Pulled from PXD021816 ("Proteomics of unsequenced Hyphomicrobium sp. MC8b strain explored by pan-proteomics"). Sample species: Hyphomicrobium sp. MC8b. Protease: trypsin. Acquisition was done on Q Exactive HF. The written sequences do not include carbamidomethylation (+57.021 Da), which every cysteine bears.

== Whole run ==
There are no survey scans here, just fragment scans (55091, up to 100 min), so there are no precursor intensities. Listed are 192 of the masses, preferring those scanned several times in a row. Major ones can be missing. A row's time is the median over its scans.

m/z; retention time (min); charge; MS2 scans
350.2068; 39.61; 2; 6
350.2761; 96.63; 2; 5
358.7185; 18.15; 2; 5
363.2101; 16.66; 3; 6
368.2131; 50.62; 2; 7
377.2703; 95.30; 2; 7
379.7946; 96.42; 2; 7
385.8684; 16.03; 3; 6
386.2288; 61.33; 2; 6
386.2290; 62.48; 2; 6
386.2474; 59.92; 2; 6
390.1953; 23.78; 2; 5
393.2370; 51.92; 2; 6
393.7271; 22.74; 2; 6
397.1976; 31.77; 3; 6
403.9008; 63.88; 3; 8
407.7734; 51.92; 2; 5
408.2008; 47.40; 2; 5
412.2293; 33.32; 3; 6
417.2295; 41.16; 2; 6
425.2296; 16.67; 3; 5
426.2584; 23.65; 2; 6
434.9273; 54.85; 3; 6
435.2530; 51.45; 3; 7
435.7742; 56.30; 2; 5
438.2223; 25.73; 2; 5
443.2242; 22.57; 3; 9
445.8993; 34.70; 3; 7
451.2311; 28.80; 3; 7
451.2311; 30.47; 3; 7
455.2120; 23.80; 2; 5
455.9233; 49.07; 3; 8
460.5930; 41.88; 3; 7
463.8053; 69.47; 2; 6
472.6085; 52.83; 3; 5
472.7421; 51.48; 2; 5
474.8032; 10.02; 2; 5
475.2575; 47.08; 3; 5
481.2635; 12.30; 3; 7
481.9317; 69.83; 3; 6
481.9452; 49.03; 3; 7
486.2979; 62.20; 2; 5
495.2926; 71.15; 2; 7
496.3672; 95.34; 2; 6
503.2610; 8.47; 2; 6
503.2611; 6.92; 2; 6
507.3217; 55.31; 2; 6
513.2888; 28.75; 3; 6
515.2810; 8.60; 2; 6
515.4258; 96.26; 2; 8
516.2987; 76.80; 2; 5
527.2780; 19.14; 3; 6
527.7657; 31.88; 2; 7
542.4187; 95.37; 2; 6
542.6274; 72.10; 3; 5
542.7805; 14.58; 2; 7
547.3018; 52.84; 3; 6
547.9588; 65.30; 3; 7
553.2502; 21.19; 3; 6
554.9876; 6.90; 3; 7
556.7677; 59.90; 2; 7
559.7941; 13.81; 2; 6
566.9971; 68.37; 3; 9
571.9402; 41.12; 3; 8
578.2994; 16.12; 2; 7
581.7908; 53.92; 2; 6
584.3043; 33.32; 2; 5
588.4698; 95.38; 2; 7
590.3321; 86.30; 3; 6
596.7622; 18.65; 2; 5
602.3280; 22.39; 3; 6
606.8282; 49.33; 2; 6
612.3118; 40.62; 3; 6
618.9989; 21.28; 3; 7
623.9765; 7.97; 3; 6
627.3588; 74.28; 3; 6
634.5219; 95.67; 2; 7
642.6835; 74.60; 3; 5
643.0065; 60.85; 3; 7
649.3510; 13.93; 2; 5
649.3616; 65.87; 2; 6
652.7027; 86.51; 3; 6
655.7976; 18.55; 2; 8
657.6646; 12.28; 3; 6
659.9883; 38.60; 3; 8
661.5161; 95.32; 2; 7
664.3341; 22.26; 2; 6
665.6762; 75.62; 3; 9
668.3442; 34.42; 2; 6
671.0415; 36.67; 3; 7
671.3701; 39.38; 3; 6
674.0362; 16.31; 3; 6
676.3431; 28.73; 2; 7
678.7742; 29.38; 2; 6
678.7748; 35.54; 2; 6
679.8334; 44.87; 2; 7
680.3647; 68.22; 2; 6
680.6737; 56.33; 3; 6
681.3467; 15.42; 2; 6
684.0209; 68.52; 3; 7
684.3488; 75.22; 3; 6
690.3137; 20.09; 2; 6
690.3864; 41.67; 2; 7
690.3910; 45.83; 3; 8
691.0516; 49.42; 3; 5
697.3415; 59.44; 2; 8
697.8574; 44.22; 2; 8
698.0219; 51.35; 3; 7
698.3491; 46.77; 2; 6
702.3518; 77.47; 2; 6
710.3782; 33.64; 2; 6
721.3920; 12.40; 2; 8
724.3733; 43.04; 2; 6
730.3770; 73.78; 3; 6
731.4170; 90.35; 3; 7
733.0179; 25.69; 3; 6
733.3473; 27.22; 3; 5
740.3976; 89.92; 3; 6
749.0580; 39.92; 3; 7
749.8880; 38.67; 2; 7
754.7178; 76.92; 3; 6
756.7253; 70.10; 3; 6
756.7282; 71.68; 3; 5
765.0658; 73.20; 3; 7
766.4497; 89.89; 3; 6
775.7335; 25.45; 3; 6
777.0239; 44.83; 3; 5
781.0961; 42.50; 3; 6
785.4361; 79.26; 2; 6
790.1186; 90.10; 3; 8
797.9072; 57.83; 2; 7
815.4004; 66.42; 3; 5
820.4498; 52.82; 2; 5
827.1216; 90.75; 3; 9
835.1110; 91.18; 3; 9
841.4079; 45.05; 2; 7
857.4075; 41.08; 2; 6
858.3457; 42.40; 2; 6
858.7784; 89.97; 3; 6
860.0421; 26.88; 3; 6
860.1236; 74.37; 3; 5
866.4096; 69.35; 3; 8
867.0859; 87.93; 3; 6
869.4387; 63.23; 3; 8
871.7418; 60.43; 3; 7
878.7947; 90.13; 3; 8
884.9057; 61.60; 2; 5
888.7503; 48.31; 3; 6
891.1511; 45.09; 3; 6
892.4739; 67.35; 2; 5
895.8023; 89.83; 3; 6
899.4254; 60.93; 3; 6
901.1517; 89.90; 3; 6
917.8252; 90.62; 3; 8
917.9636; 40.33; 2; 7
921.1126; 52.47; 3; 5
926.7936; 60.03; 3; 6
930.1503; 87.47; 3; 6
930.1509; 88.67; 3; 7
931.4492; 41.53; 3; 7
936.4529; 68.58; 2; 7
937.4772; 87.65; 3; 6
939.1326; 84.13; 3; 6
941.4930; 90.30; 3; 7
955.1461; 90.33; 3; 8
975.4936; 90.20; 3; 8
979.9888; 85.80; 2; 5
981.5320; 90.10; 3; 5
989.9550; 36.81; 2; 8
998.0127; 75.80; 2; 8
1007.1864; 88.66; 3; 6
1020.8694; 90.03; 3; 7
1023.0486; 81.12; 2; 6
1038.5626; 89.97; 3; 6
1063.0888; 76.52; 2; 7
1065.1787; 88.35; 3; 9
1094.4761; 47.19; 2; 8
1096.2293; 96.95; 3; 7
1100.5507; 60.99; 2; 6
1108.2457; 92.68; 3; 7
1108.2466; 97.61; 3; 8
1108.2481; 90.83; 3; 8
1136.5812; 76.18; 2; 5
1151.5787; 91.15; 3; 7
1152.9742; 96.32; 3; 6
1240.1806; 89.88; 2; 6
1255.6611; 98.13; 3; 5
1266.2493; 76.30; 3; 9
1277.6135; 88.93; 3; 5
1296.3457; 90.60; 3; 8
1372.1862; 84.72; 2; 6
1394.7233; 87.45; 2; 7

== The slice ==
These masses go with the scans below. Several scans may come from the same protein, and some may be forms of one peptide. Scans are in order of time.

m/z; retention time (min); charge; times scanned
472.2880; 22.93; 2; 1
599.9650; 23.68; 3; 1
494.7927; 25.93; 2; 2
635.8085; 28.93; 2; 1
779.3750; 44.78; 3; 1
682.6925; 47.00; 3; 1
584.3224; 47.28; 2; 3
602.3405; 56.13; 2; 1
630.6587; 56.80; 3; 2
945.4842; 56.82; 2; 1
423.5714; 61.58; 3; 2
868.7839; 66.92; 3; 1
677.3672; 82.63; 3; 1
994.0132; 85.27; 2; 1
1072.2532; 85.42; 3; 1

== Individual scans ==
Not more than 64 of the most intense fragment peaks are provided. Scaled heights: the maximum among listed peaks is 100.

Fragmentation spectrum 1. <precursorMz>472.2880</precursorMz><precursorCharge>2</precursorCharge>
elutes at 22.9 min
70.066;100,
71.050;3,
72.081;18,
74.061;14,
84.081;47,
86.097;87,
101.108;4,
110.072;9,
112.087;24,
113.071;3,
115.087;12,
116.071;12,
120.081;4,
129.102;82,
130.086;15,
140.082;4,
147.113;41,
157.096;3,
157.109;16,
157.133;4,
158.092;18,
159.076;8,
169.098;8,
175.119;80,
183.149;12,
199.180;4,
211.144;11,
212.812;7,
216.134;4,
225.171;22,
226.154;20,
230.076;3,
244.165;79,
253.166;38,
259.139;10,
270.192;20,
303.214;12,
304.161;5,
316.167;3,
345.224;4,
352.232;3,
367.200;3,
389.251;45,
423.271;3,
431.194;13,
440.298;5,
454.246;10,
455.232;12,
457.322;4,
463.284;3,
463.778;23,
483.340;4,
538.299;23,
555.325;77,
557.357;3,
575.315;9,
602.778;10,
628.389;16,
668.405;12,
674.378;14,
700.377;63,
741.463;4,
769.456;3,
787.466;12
Peptide call: RLVADITR, secure
Fragment annotation:
imm(V) 72.08
imm(T) 74.06
imm(L/I) 86.10
imm(R-NH3) 112.09
y_1-H2O 157.11
y_1-NH3 158.09
y_1 175.12
b_2-NH3 253.17
y_2-NH3 259.14
b_2 270.19
b_3-NH3 352.23
y_3 389.25
b_4-NH3 423.27
b_4 440.30
precursor-H2O++ 463.28
precursor-NH3++ 463.78
b_5-NH3 538.30
b_5 555.33
y_5 575.32
b_6 668.41
y_6 674.38
a_7 741.46
b_7 769.46
y_7 787.47

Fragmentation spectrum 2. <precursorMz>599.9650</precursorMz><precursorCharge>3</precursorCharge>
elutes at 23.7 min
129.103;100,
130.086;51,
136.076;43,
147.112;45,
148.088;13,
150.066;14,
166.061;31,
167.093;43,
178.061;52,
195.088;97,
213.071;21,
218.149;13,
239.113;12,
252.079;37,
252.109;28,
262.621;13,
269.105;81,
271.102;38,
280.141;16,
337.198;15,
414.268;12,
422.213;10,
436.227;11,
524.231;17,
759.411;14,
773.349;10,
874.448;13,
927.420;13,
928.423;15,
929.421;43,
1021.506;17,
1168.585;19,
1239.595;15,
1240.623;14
Peptide call: GHGLGHAFFDGREAQAK, secure
Fragment annotation:
y_1-H2O 129.10
y_1-NH3 130.09
y_1 147.11
a_2 167.09
b_2 195.09
y_2 218.15
b_3 252.11
b_6++ 280.14
b_5 422.21
y_7 759.41
y_8 874.45
y_9 1021.51
y_10 1168.59
y_11 1239.60

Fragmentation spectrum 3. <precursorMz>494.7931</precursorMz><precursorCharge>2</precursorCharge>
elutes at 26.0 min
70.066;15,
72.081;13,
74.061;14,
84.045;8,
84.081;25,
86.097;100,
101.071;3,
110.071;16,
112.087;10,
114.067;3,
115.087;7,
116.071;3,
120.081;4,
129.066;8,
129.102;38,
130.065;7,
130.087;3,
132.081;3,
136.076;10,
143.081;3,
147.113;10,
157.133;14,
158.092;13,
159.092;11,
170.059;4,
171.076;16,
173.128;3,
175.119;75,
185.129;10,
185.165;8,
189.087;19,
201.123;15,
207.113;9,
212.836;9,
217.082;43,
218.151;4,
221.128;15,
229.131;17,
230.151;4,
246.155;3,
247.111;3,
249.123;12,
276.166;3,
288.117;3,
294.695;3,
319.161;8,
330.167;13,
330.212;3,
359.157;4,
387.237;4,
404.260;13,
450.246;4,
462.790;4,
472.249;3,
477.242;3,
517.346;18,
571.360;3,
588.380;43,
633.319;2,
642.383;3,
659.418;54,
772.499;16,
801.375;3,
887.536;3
Peptide call: TDATRLLAK, uncertain
Fragment annotation:
a_1 74.06
imm(K-NH3) 84.08
imm(L/I) 86.10
imm(R-NH3) 112.09
y_1-H2O 129.10
y_1-NH3 130.09
y_1 147.11
a_2 189.09
y_2-NH3 201.12
b_2 217.08
y_2 218.15
b_3 288.12
y_7 772.50
y_8 887.54

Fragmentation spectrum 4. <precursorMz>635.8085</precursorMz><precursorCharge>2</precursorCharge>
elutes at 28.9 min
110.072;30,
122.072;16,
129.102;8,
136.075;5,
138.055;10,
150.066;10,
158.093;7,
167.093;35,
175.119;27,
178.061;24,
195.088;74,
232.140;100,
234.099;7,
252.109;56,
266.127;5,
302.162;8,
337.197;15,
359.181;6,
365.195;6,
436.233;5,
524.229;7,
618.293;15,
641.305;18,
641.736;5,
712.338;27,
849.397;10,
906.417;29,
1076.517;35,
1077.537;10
Compared with scan 2, the neutral mass is about 527.27 Da lighter. Recurring here: that scan's b_2 and b_3. Shifted by that mass: scan 2's y_7 to 232.14 (y_2 here), y_10 to 641.31 (y_5 here), y_11 to 712.34 (y_6 here).
Peptide call: GHGLGHAFFDGR, secure
Fragment annotation:
imm(H) 110.07
y_1-NH3 158.09
a_2 167.09
y_1 175.12
b_2 195.09
y_2 232.14
b_3-H2O 234.10
b_3 252.11
a_4 337.20
b_4 365.20
y_5 641.31
y_6 712.34
y_7 849.40
y_8 906.42
y_10 1076.52

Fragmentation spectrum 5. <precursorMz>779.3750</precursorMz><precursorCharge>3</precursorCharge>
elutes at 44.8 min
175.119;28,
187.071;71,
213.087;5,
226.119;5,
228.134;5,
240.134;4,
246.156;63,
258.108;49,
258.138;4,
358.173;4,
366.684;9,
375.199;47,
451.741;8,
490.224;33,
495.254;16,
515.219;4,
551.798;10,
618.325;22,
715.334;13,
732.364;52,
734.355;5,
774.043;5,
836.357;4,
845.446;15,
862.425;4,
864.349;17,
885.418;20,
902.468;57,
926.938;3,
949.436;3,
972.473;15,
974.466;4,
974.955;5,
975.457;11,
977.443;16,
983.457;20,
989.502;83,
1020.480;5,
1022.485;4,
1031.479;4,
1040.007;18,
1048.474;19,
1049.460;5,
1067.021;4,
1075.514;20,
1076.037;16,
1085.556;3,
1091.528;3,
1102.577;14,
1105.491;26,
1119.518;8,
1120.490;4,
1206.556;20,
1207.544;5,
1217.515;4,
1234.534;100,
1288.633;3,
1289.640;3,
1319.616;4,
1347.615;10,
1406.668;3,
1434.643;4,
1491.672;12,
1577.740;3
Peptide call: DAALNERDYGELSGLNKDEAR, secure
Fragment annotation:
y_1 175.12
b_2 187.07
int LN 228.13
y_2 246.16
b_3 258.11
y_3-NH3 358.17
y_6++ 366.68
y_3 375.20
y_8++ 451.74
y_4 490.22
y_9++ 495.25
int NERD 515.22
y_10++ 551.80
y_5 618.33
y_6-NH3 715.33
y_6 732.36
y_7 845.45
b_8 885.42
y_8 902.47
y_9-NH3 972.47
y_17-H2O++ 974.47
y_17-NH3++ 974.96
y_17-NH3++ isotope 975.46
y_17++ 983.46
y_9 989.50
a_9 1020.48
y_18++ 1040.01
b_9 1048.47
y_19-NH3++ 1067.02
y_19++ 1075.51
y_10-NH3 1085.56
y_10 1102.58
b_10 1105.49
b_11-NH3 1217.52
b_11 1234.53
y_12 1288.63
y_12 isotope 1289.64
a_12 1319.62
b_12 1347.62
b_13 1434.64
b_14 1491.67

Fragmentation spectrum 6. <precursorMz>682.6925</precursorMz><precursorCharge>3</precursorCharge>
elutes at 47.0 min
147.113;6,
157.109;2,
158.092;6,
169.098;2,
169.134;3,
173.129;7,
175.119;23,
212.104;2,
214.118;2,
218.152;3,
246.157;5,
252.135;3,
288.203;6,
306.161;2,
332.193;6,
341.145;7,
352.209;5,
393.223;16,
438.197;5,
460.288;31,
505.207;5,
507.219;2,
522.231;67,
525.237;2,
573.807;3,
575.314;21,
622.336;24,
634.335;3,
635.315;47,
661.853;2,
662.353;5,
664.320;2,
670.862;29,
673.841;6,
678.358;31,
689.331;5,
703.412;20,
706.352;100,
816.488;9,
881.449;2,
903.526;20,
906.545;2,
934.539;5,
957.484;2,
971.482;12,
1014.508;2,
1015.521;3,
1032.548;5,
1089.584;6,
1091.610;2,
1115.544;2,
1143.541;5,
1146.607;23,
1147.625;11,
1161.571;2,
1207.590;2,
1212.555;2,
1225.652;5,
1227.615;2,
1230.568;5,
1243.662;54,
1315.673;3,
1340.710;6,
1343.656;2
Peptide call: RSYDIAPPGGESLKDTLAR, secure
Fragment annotation:
y_1-H2O 157.11
y_1-NH3 158.09
int AP 169.10
y_1 175.12
int PGG 212.10
y_2 246.16
int PPG 252.14
int PGGE 341.15
y_6++ 352.21
int PPGGE 438.20
y_4 460.29
b_4-NH3 505.21
b_4 522.23
y_11++ 573.81
y_5 575.31
y_12++ 622.34
b_5 635.32
y_13-H2O++ 661.85
y_13-NH3++ 662.35
y_13++ 670.86
a_6 678.36
b_6-NH3 689.33
y_6 703.41
b_6 706.35
y_7 816.49
y_8 903.53
b_9 957.48
b_10 1014.51
y_10 1089.58
a_11 1115.54
b_11 1143.54
y_11 1146.61
b_12-H2O 1212.56
y_12-H2O 1225.65
b_12 1230.57
y_12 1243.66
y_13 1340.71
b_13 1343.66

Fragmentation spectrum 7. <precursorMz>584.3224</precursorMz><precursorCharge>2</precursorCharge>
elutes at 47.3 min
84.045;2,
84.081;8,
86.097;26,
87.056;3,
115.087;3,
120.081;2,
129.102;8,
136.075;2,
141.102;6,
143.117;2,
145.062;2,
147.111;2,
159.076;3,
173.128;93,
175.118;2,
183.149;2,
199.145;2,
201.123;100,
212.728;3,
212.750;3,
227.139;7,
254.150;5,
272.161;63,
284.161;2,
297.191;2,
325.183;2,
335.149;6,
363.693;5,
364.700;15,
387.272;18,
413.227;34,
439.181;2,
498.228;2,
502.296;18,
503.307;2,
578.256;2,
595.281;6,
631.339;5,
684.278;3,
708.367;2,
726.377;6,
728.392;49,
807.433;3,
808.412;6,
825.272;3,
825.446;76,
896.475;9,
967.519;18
Peptide call: SLAAPPEDRIV, secure
Fragment annotation:
imm(E-H2O) 84.05
imm(L/I) 86.10
a_2 173.13
b_2 201.12
b_3-H2O 254.15
b_3 272.16
b_4-H2O 325.18
y_6++ 364.70
y_3 387.27
y_7++ 413.23
int PPED 439.18
int PEDR 498.23
y_4 502.30
int PPEDR 595.28
y_5 631.34
int PPEDRI 708.37
y_6 728.39
y_7-H2O 807.43
y_7-NH3 808.41
y_7 825.45
y_8 896.48
y_9 967.52

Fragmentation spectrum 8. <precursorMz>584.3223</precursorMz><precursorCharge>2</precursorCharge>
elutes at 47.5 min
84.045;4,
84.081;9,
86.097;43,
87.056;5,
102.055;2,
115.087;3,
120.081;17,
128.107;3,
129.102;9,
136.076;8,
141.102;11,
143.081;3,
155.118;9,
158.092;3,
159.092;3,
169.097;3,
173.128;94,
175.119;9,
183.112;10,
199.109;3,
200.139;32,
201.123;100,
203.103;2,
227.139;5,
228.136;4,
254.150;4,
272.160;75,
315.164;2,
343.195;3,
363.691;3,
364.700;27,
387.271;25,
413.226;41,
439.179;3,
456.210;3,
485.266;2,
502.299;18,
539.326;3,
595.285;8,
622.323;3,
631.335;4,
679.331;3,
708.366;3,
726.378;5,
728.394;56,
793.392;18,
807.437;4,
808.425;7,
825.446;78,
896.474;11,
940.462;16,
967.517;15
The same precursor as scan 7 and at about the same time. Recurring here: that scan's y_4, y_5, y_6, y_6++, y_7, y_7++, y_8 and y_9.
Peptide call: SLAAPPEDRIV, secure
Fragment annotation:
imm(E-H2O) 84.05
imm(L/I) 86.10
imm(E) 102.06
int AA-CO 115.09
int AP-CO 141.10
int AA 143.08
int AP 169.10
a_2 173.13
b_2-H2O 183.11
b_2 201.12
b_3-H2O 254.15
b_3 272.16
b_4 343.20
y_6++ 364.70
y_3 387.27
y_7++ 413.23
int PPED 439.18
y_4 502.30
int PPEDR 595.29
y_5 631.34
int PPEDRI 708.37
y_6 728.39
y_7-H2O 807.44
y_7-NH3 808.43
y_7 825.45
y_8 896.47
y_9 967.52

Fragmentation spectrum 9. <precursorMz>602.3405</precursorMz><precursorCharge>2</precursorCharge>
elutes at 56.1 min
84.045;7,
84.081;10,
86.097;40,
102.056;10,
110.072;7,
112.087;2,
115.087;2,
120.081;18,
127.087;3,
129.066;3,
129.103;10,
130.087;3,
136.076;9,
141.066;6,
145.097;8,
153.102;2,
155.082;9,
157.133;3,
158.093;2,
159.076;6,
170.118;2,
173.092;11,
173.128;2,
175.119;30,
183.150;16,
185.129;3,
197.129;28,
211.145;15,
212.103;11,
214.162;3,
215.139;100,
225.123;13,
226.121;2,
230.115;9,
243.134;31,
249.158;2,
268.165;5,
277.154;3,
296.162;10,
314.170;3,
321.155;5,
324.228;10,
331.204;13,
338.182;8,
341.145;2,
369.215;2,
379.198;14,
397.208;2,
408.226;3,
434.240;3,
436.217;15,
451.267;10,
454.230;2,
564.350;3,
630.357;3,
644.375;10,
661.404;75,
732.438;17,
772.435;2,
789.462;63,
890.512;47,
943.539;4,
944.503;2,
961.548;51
Peptide call: ELATGAPILYR, secure
Fragment annotation:
imm(E-H2O) 84.05
imm(L/I) 86.10
a_1 102.06
imm(R-NH3) 112.09
int GA 129.07
imm(Y) 136.08
int TG-H2O 141.07
int AT-CO 145.10
int AT-H2O 155.08
int LA-CO 157.13
y_1-NH3 158.09
int TG 159.08
int AT 173.09
y_1 175.12
int PI-CO 183.15
int LA 185.13
int PI 211.15
int ATG-H2O 212.10
a_2 215.14
b_2-H2O 225.12
int ATG 230.12
b_2 243.13
int LY-CO 249.16
int LY 277.15
b_3-H2O 296.16
b_3 314.17
y_2-NH3 321.16
int PIL 324.23
y_5++ 331.20
y_2 338.18
b_4-H2O 397.21
y_3-NH3 434.24
y_3 451.27
b_5-H2O 454.23
y_4 564.35
y_5-NH3 644.38
y_5 661.40
y_6 732.44
y_7-NH3 772.44
y_7 789.46
y_8 890.51
y_9-H2O 943.54
y_9 961.55

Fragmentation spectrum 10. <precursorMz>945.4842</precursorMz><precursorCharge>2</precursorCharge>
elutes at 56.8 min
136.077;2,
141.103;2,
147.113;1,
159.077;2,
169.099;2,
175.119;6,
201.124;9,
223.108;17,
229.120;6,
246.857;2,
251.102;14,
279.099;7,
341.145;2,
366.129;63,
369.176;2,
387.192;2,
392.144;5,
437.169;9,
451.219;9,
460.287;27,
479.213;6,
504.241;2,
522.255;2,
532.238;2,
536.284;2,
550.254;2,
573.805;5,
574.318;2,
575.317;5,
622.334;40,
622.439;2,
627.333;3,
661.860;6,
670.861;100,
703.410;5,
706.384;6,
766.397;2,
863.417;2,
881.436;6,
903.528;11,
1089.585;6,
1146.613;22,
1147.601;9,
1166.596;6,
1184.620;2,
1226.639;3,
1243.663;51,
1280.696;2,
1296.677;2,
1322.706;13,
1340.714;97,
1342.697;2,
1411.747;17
Relative to scan 6, this peptide measures about 156.10 Da lighter. Recurring here: scan 6's y_8, y_10, y_11, y_11++, y_12, y_12++, y_13 and y_13++. Shifted by that mass: that scan's b_4 to 366.13 (b_3 here), b_5 to 479.21 (b_4 here), b_6 to 550.25 (b_5 here).
Peptide call: SYDIAPPGGESLKDTLAR, secure
Fragment annotation:
imm(Y) 136.08
int AP-CO 141.10
int AP 169.10
y_1 175.12
int SL 201.12
a_2 223.11
int DI 229.12
b_2 251.10
int YD 279.10
int PGGE 341.15
b_3 366.13
a_4 451.22
y_4 460.29
b_4 479.21
a_5 522.26
b_5-H2O 532.24
y_10-H2O++ 536.28
b_5 550.25
y_11++ 573.81
y_5 575.32
y_12++ 622.33
y_13-H2O++ 661.86
y_13++ 670.86
y_6 703.41
y_14++ 706.38
y_8 903.53
y_10 1089.59
y_11 1146.61
y_12-NH3 1226.64
y_12 1243.66
y_13-H2O 1322.71
y_13 1340.71
y_14 1411.75

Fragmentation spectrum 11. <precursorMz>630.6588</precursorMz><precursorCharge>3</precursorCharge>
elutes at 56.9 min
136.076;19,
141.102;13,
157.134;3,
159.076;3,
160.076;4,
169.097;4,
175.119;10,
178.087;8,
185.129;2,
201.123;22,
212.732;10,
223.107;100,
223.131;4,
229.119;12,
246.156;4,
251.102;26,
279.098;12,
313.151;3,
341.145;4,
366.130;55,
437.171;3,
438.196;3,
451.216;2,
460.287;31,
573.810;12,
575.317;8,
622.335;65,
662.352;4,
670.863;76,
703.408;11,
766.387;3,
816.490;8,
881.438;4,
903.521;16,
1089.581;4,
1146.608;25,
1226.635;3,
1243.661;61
Same neutral mass as scan 10, at another charge and at about the same time. Shared peaks include scan 10's y_6, y_8, y_10, y_11, y_11++, y_12, y_12++ and y_13++.
Peptide call: SYDIAPPGGESLKDTLAR, secure
Fragment annotation:
imm(Y) 136.08
int AP-CO 141.10
int IA-CO 157.13
int AP 169.10
y_1 175.12
int IA 185.13
int SL 201.12
a_2 223.11
int DI 229.12
y_2 246.16
b_2 251.10
int YD 279.10
int PGGE 341.15
b_3 366.13
int PPGGE 438.20
y_4 460.29
y_11++ 573.81
y_5 575.32
y_12++ 622.34
y_13-NH3++ 662.35
y_13++ 670.86
y_6 703.41
y_7 816.49
y_8 903.52
y_10 1089.58
y_11 1146.61
y_12-NH3 1226.64
y_12 1243.66

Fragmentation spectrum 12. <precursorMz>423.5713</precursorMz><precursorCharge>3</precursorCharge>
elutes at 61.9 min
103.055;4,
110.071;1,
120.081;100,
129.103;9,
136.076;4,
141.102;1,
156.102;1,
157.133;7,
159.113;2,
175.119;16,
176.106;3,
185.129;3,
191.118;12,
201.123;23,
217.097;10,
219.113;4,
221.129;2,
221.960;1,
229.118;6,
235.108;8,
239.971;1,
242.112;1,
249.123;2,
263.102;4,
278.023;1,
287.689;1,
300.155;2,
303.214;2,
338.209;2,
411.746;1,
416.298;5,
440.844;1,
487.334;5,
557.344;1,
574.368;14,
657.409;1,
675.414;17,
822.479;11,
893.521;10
Peptide call: FDIAFTSALKR, secure
Fragment annotation:
imm(F) 120.08
int IA-CO 157.13
y_1 175.12
int IA 185.13
int AF-CO 191.12
int DI-CO 201.12
int AF 219.11
int FT-CO 221.13
int DI 229.12
a_2 235.11
int FT 249.12
b_2 263.10
y_5++ 287.69
int DIA 300.16
y_2 303.21
y_6++ 338.21
y_7++ 411.75
y_3 416.30
y_4 487.33
y_5-NH3 557.34
y_5 574.37
y_6-H2O 657.41
y_6 675.41
y_7 822.48
y_8 893.52

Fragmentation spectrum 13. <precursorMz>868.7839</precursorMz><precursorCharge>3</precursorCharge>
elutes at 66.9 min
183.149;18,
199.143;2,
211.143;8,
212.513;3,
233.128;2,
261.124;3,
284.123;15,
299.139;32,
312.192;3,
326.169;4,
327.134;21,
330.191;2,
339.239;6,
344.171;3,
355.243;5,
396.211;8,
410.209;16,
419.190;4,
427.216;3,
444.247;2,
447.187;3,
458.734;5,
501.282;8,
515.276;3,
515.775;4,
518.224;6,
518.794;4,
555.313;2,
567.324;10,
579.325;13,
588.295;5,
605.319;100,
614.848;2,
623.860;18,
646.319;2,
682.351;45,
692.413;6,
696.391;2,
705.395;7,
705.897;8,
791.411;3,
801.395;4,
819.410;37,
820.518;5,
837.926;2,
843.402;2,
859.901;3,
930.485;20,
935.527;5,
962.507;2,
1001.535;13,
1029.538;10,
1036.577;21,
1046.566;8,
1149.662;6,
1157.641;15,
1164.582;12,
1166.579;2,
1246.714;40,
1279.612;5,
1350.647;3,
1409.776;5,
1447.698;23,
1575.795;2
Peptide call: VVRPDDHPLKPADYAPLDPFWR, secure
Fragment annotation:
int PL-CO 183.15
b_2 199.14
int PL 211.14
int PAD 284.12
int PLD 326.17
int PLK 339.24
y_2-NH3 344.17
b_3 355.24
b_7++ 410.21
int PADY 447.19
b_8++ 458.73
b_9++ 515.28
b_9++ isotope 515.78
int PADYA 518.22
b_5 567.32
b_10++ 579.33
y_4-NH3 588.30
y_4 605.32
b_6 682.35
a_7 791.41
b_7-H2O 801.40
b_7 819.41
b_15++ 837.93
y_7 930.49
b_9 1029.54
b_10 1157.64
y_9 1164.58
y_10 1279.61
y_11 1350.65
y_12 1447.70
y_13 1575.80

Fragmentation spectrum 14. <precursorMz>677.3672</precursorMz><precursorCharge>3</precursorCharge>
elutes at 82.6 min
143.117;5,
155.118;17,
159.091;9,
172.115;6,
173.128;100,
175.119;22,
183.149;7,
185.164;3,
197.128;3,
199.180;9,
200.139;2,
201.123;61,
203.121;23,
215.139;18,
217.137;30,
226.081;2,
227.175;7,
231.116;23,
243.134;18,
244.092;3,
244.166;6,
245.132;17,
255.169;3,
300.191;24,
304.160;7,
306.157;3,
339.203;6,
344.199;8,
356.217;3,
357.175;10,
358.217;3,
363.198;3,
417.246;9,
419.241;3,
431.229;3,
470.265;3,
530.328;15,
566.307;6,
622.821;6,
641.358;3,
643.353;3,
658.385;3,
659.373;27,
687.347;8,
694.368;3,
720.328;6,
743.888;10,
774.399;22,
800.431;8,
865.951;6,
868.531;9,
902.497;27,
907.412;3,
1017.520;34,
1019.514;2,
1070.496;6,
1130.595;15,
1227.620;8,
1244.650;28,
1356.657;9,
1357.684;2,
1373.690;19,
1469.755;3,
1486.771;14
Peptide call: SLVMILENLS(+27.99)KDEILER, probable
Fragment annotation:
a_2 173.13
y_1 175.12
int IL-CO 199.18
b_2 201.12
int VM-CO 203.12
int LE-CO 215.14
int MI-CO 217.14
int EN-H2O 226.08
int IL 227.18
int VM 231.12
int LE 243.13
int EN 244.09
int MI 245.13
b_3 300.19
y_2 304.16
int LVM 344.20
int ILE 356.22
int LEN 357.18
int MIL 358.22
y_3 417.25
b_4 431.23
y_4 530.33
y_10++ 622.82
y_5-H2O 641.36
y_5 659.37
y_11++ 687.35
y_12++ 743.89
y_6 774.40
y_13++ 800.43
y_14++ 865.95
y_7 902.50
y_8 1017.52
y_9 1130.60
y_10-NH3 1227.62
y_10 1244.65
y_11-NH3 1356.66
y_11 1373.69
y_12-NH3 1469.76
y_12 1486.77

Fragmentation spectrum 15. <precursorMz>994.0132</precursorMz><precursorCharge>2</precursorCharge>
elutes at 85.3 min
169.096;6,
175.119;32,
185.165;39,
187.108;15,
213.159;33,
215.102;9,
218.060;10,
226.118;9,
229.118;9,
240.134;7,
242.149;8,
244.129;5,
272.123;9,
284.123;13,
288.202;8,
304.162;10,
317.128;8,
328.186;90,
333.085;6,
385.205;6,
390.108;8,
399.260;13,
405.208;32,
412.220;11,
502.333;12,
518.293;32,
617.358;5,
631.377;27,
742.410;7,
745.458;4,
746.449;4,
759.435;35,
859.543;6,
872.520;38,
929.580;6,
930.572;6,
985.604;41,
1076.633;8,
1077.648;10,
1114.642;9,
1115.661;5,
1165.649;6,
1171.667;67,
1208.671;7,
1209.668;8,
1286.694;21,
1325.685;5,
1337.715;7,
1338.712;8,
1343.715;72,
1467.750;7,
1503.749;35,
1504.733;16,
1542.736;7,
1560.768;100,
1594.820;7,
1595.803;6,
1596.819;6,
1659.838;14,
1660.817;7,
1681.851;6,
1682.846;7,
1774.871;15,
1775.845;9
Peptide call: unassigned

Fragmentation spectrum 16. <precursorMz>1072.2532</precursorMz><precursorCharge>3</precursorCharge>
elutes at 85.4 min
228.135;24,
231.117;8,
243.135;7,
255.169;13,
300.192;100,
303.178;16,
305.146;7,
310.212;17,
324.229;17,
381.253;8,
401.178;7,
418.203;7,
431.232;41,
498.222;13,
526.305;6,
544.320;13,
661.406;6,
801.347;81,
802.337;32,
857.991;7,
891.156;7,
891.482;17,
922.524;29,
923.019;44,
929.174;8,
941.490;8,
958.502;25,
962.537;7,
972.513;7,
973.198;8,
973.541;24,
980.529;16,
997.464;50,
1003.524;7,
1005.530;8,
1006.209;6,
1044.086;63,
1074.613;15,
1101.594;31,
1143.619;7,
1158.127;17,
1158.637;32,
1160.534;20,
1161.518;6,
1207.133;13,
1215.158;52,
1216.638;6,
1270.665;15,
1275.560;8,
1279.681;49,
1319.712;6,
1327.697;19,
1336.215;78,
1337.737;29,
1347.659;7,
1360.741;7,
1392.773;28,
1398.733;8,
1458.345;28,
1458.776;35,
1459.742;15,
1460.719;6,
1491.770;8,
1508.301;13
Peptide call: SLVMILENLS(+27.99)KDEILERELATGAPILYR, uncertain
Fragment annotation:
int NL 228.14
int VM 231.12
int LE 243.14
b_3 300.19
int PIL 324.23
b_4 431.23
b_5-H2O 526.31
b_5 544.32
y_5 661.41
y_15++ 857.99
y_16++ 922.52
y_16++ isotope 923.02
y_18++ 1044.09
y_10 1074.61
y_19++ 1101.59
y_20++ 1158.13
y_20++ isotope 1158.64
y_21++ 1215.16
y_22-H2O++ 1270.67
y_22++ 1279.68
y_23-NH3++ 1327.70
y_23++ 1336.22
y_24++ 1392.77

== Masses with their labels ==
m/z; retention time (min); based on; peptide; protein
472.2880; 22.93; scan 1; RLVADITR; secB
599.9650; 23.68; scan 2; GHGLGHAFFDGREAQAK; N-acetyltransferase domain-containing protein (A0A1I7NWK7)
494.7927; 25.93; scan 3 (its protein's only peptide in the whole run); TDATRLLAK (only a guess); Conjugal transfer ATPase TrbE (N0B4L5), if the peptide is right (rests on one peptide)
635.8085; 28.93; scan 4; GHGLGHAFFDGR; N-acetyltransferase domain-containing protein (A0A1I7NWK7)
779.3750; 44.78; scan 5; DAALNERDYGELSGLNKDEAR; a variant or close relative of gpmA
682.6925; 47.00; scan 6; RSYDIAPPGGESLKDTLAR; a variant or close relative of gpmA
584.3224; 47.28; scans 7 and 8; SLAAPPEDRIV; gpmA
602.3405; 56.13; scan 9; ELATGAPILYR; gpmA
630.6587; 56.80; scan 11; SYDIAPPGGESLKDTLAR; a variant or close relative of gpmA
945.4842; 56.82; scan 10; SYDIAPPGGESLKDTLAR; a variant or close relative of gpmA
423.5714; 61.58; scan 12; FDIAFTSALKR; gpmA
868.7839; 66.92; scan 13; VVRPDDHPLKPADYAPLDPFWR; N-acetyltransferase domain-containing protein (A0A1I7NWK7)
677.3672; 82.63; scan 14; SLVMILENLS(+27.99)KDEILER; gpmA
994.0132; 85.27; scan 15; unassigned; -
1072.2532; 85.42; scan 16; SLVMILENLS(+27.99)KDEILERELATGAPILYR (only a guess); gpmA, if the peptide is right

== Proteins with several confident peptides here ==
- Scans 2, 4 and 13: 3 peptides of N-acetyltransferase domain-containing protein (SAMN04488557_4083, A0A1I7NWK7, Hyphomicrobium facile). These scans cover residues 118-134 and 147-168 of its 204 residues.
- Scans 5, 6, 7, 8, 9, 10, 11, 12 and 14: 7 peptides of 2,3-bisphosphoglycerate-dependent phosphoglycerate mutase (gpmA, A0A1I7NSU8, Hyphomicrobium facile) or of its close relatives. Scan 16 may belong here too.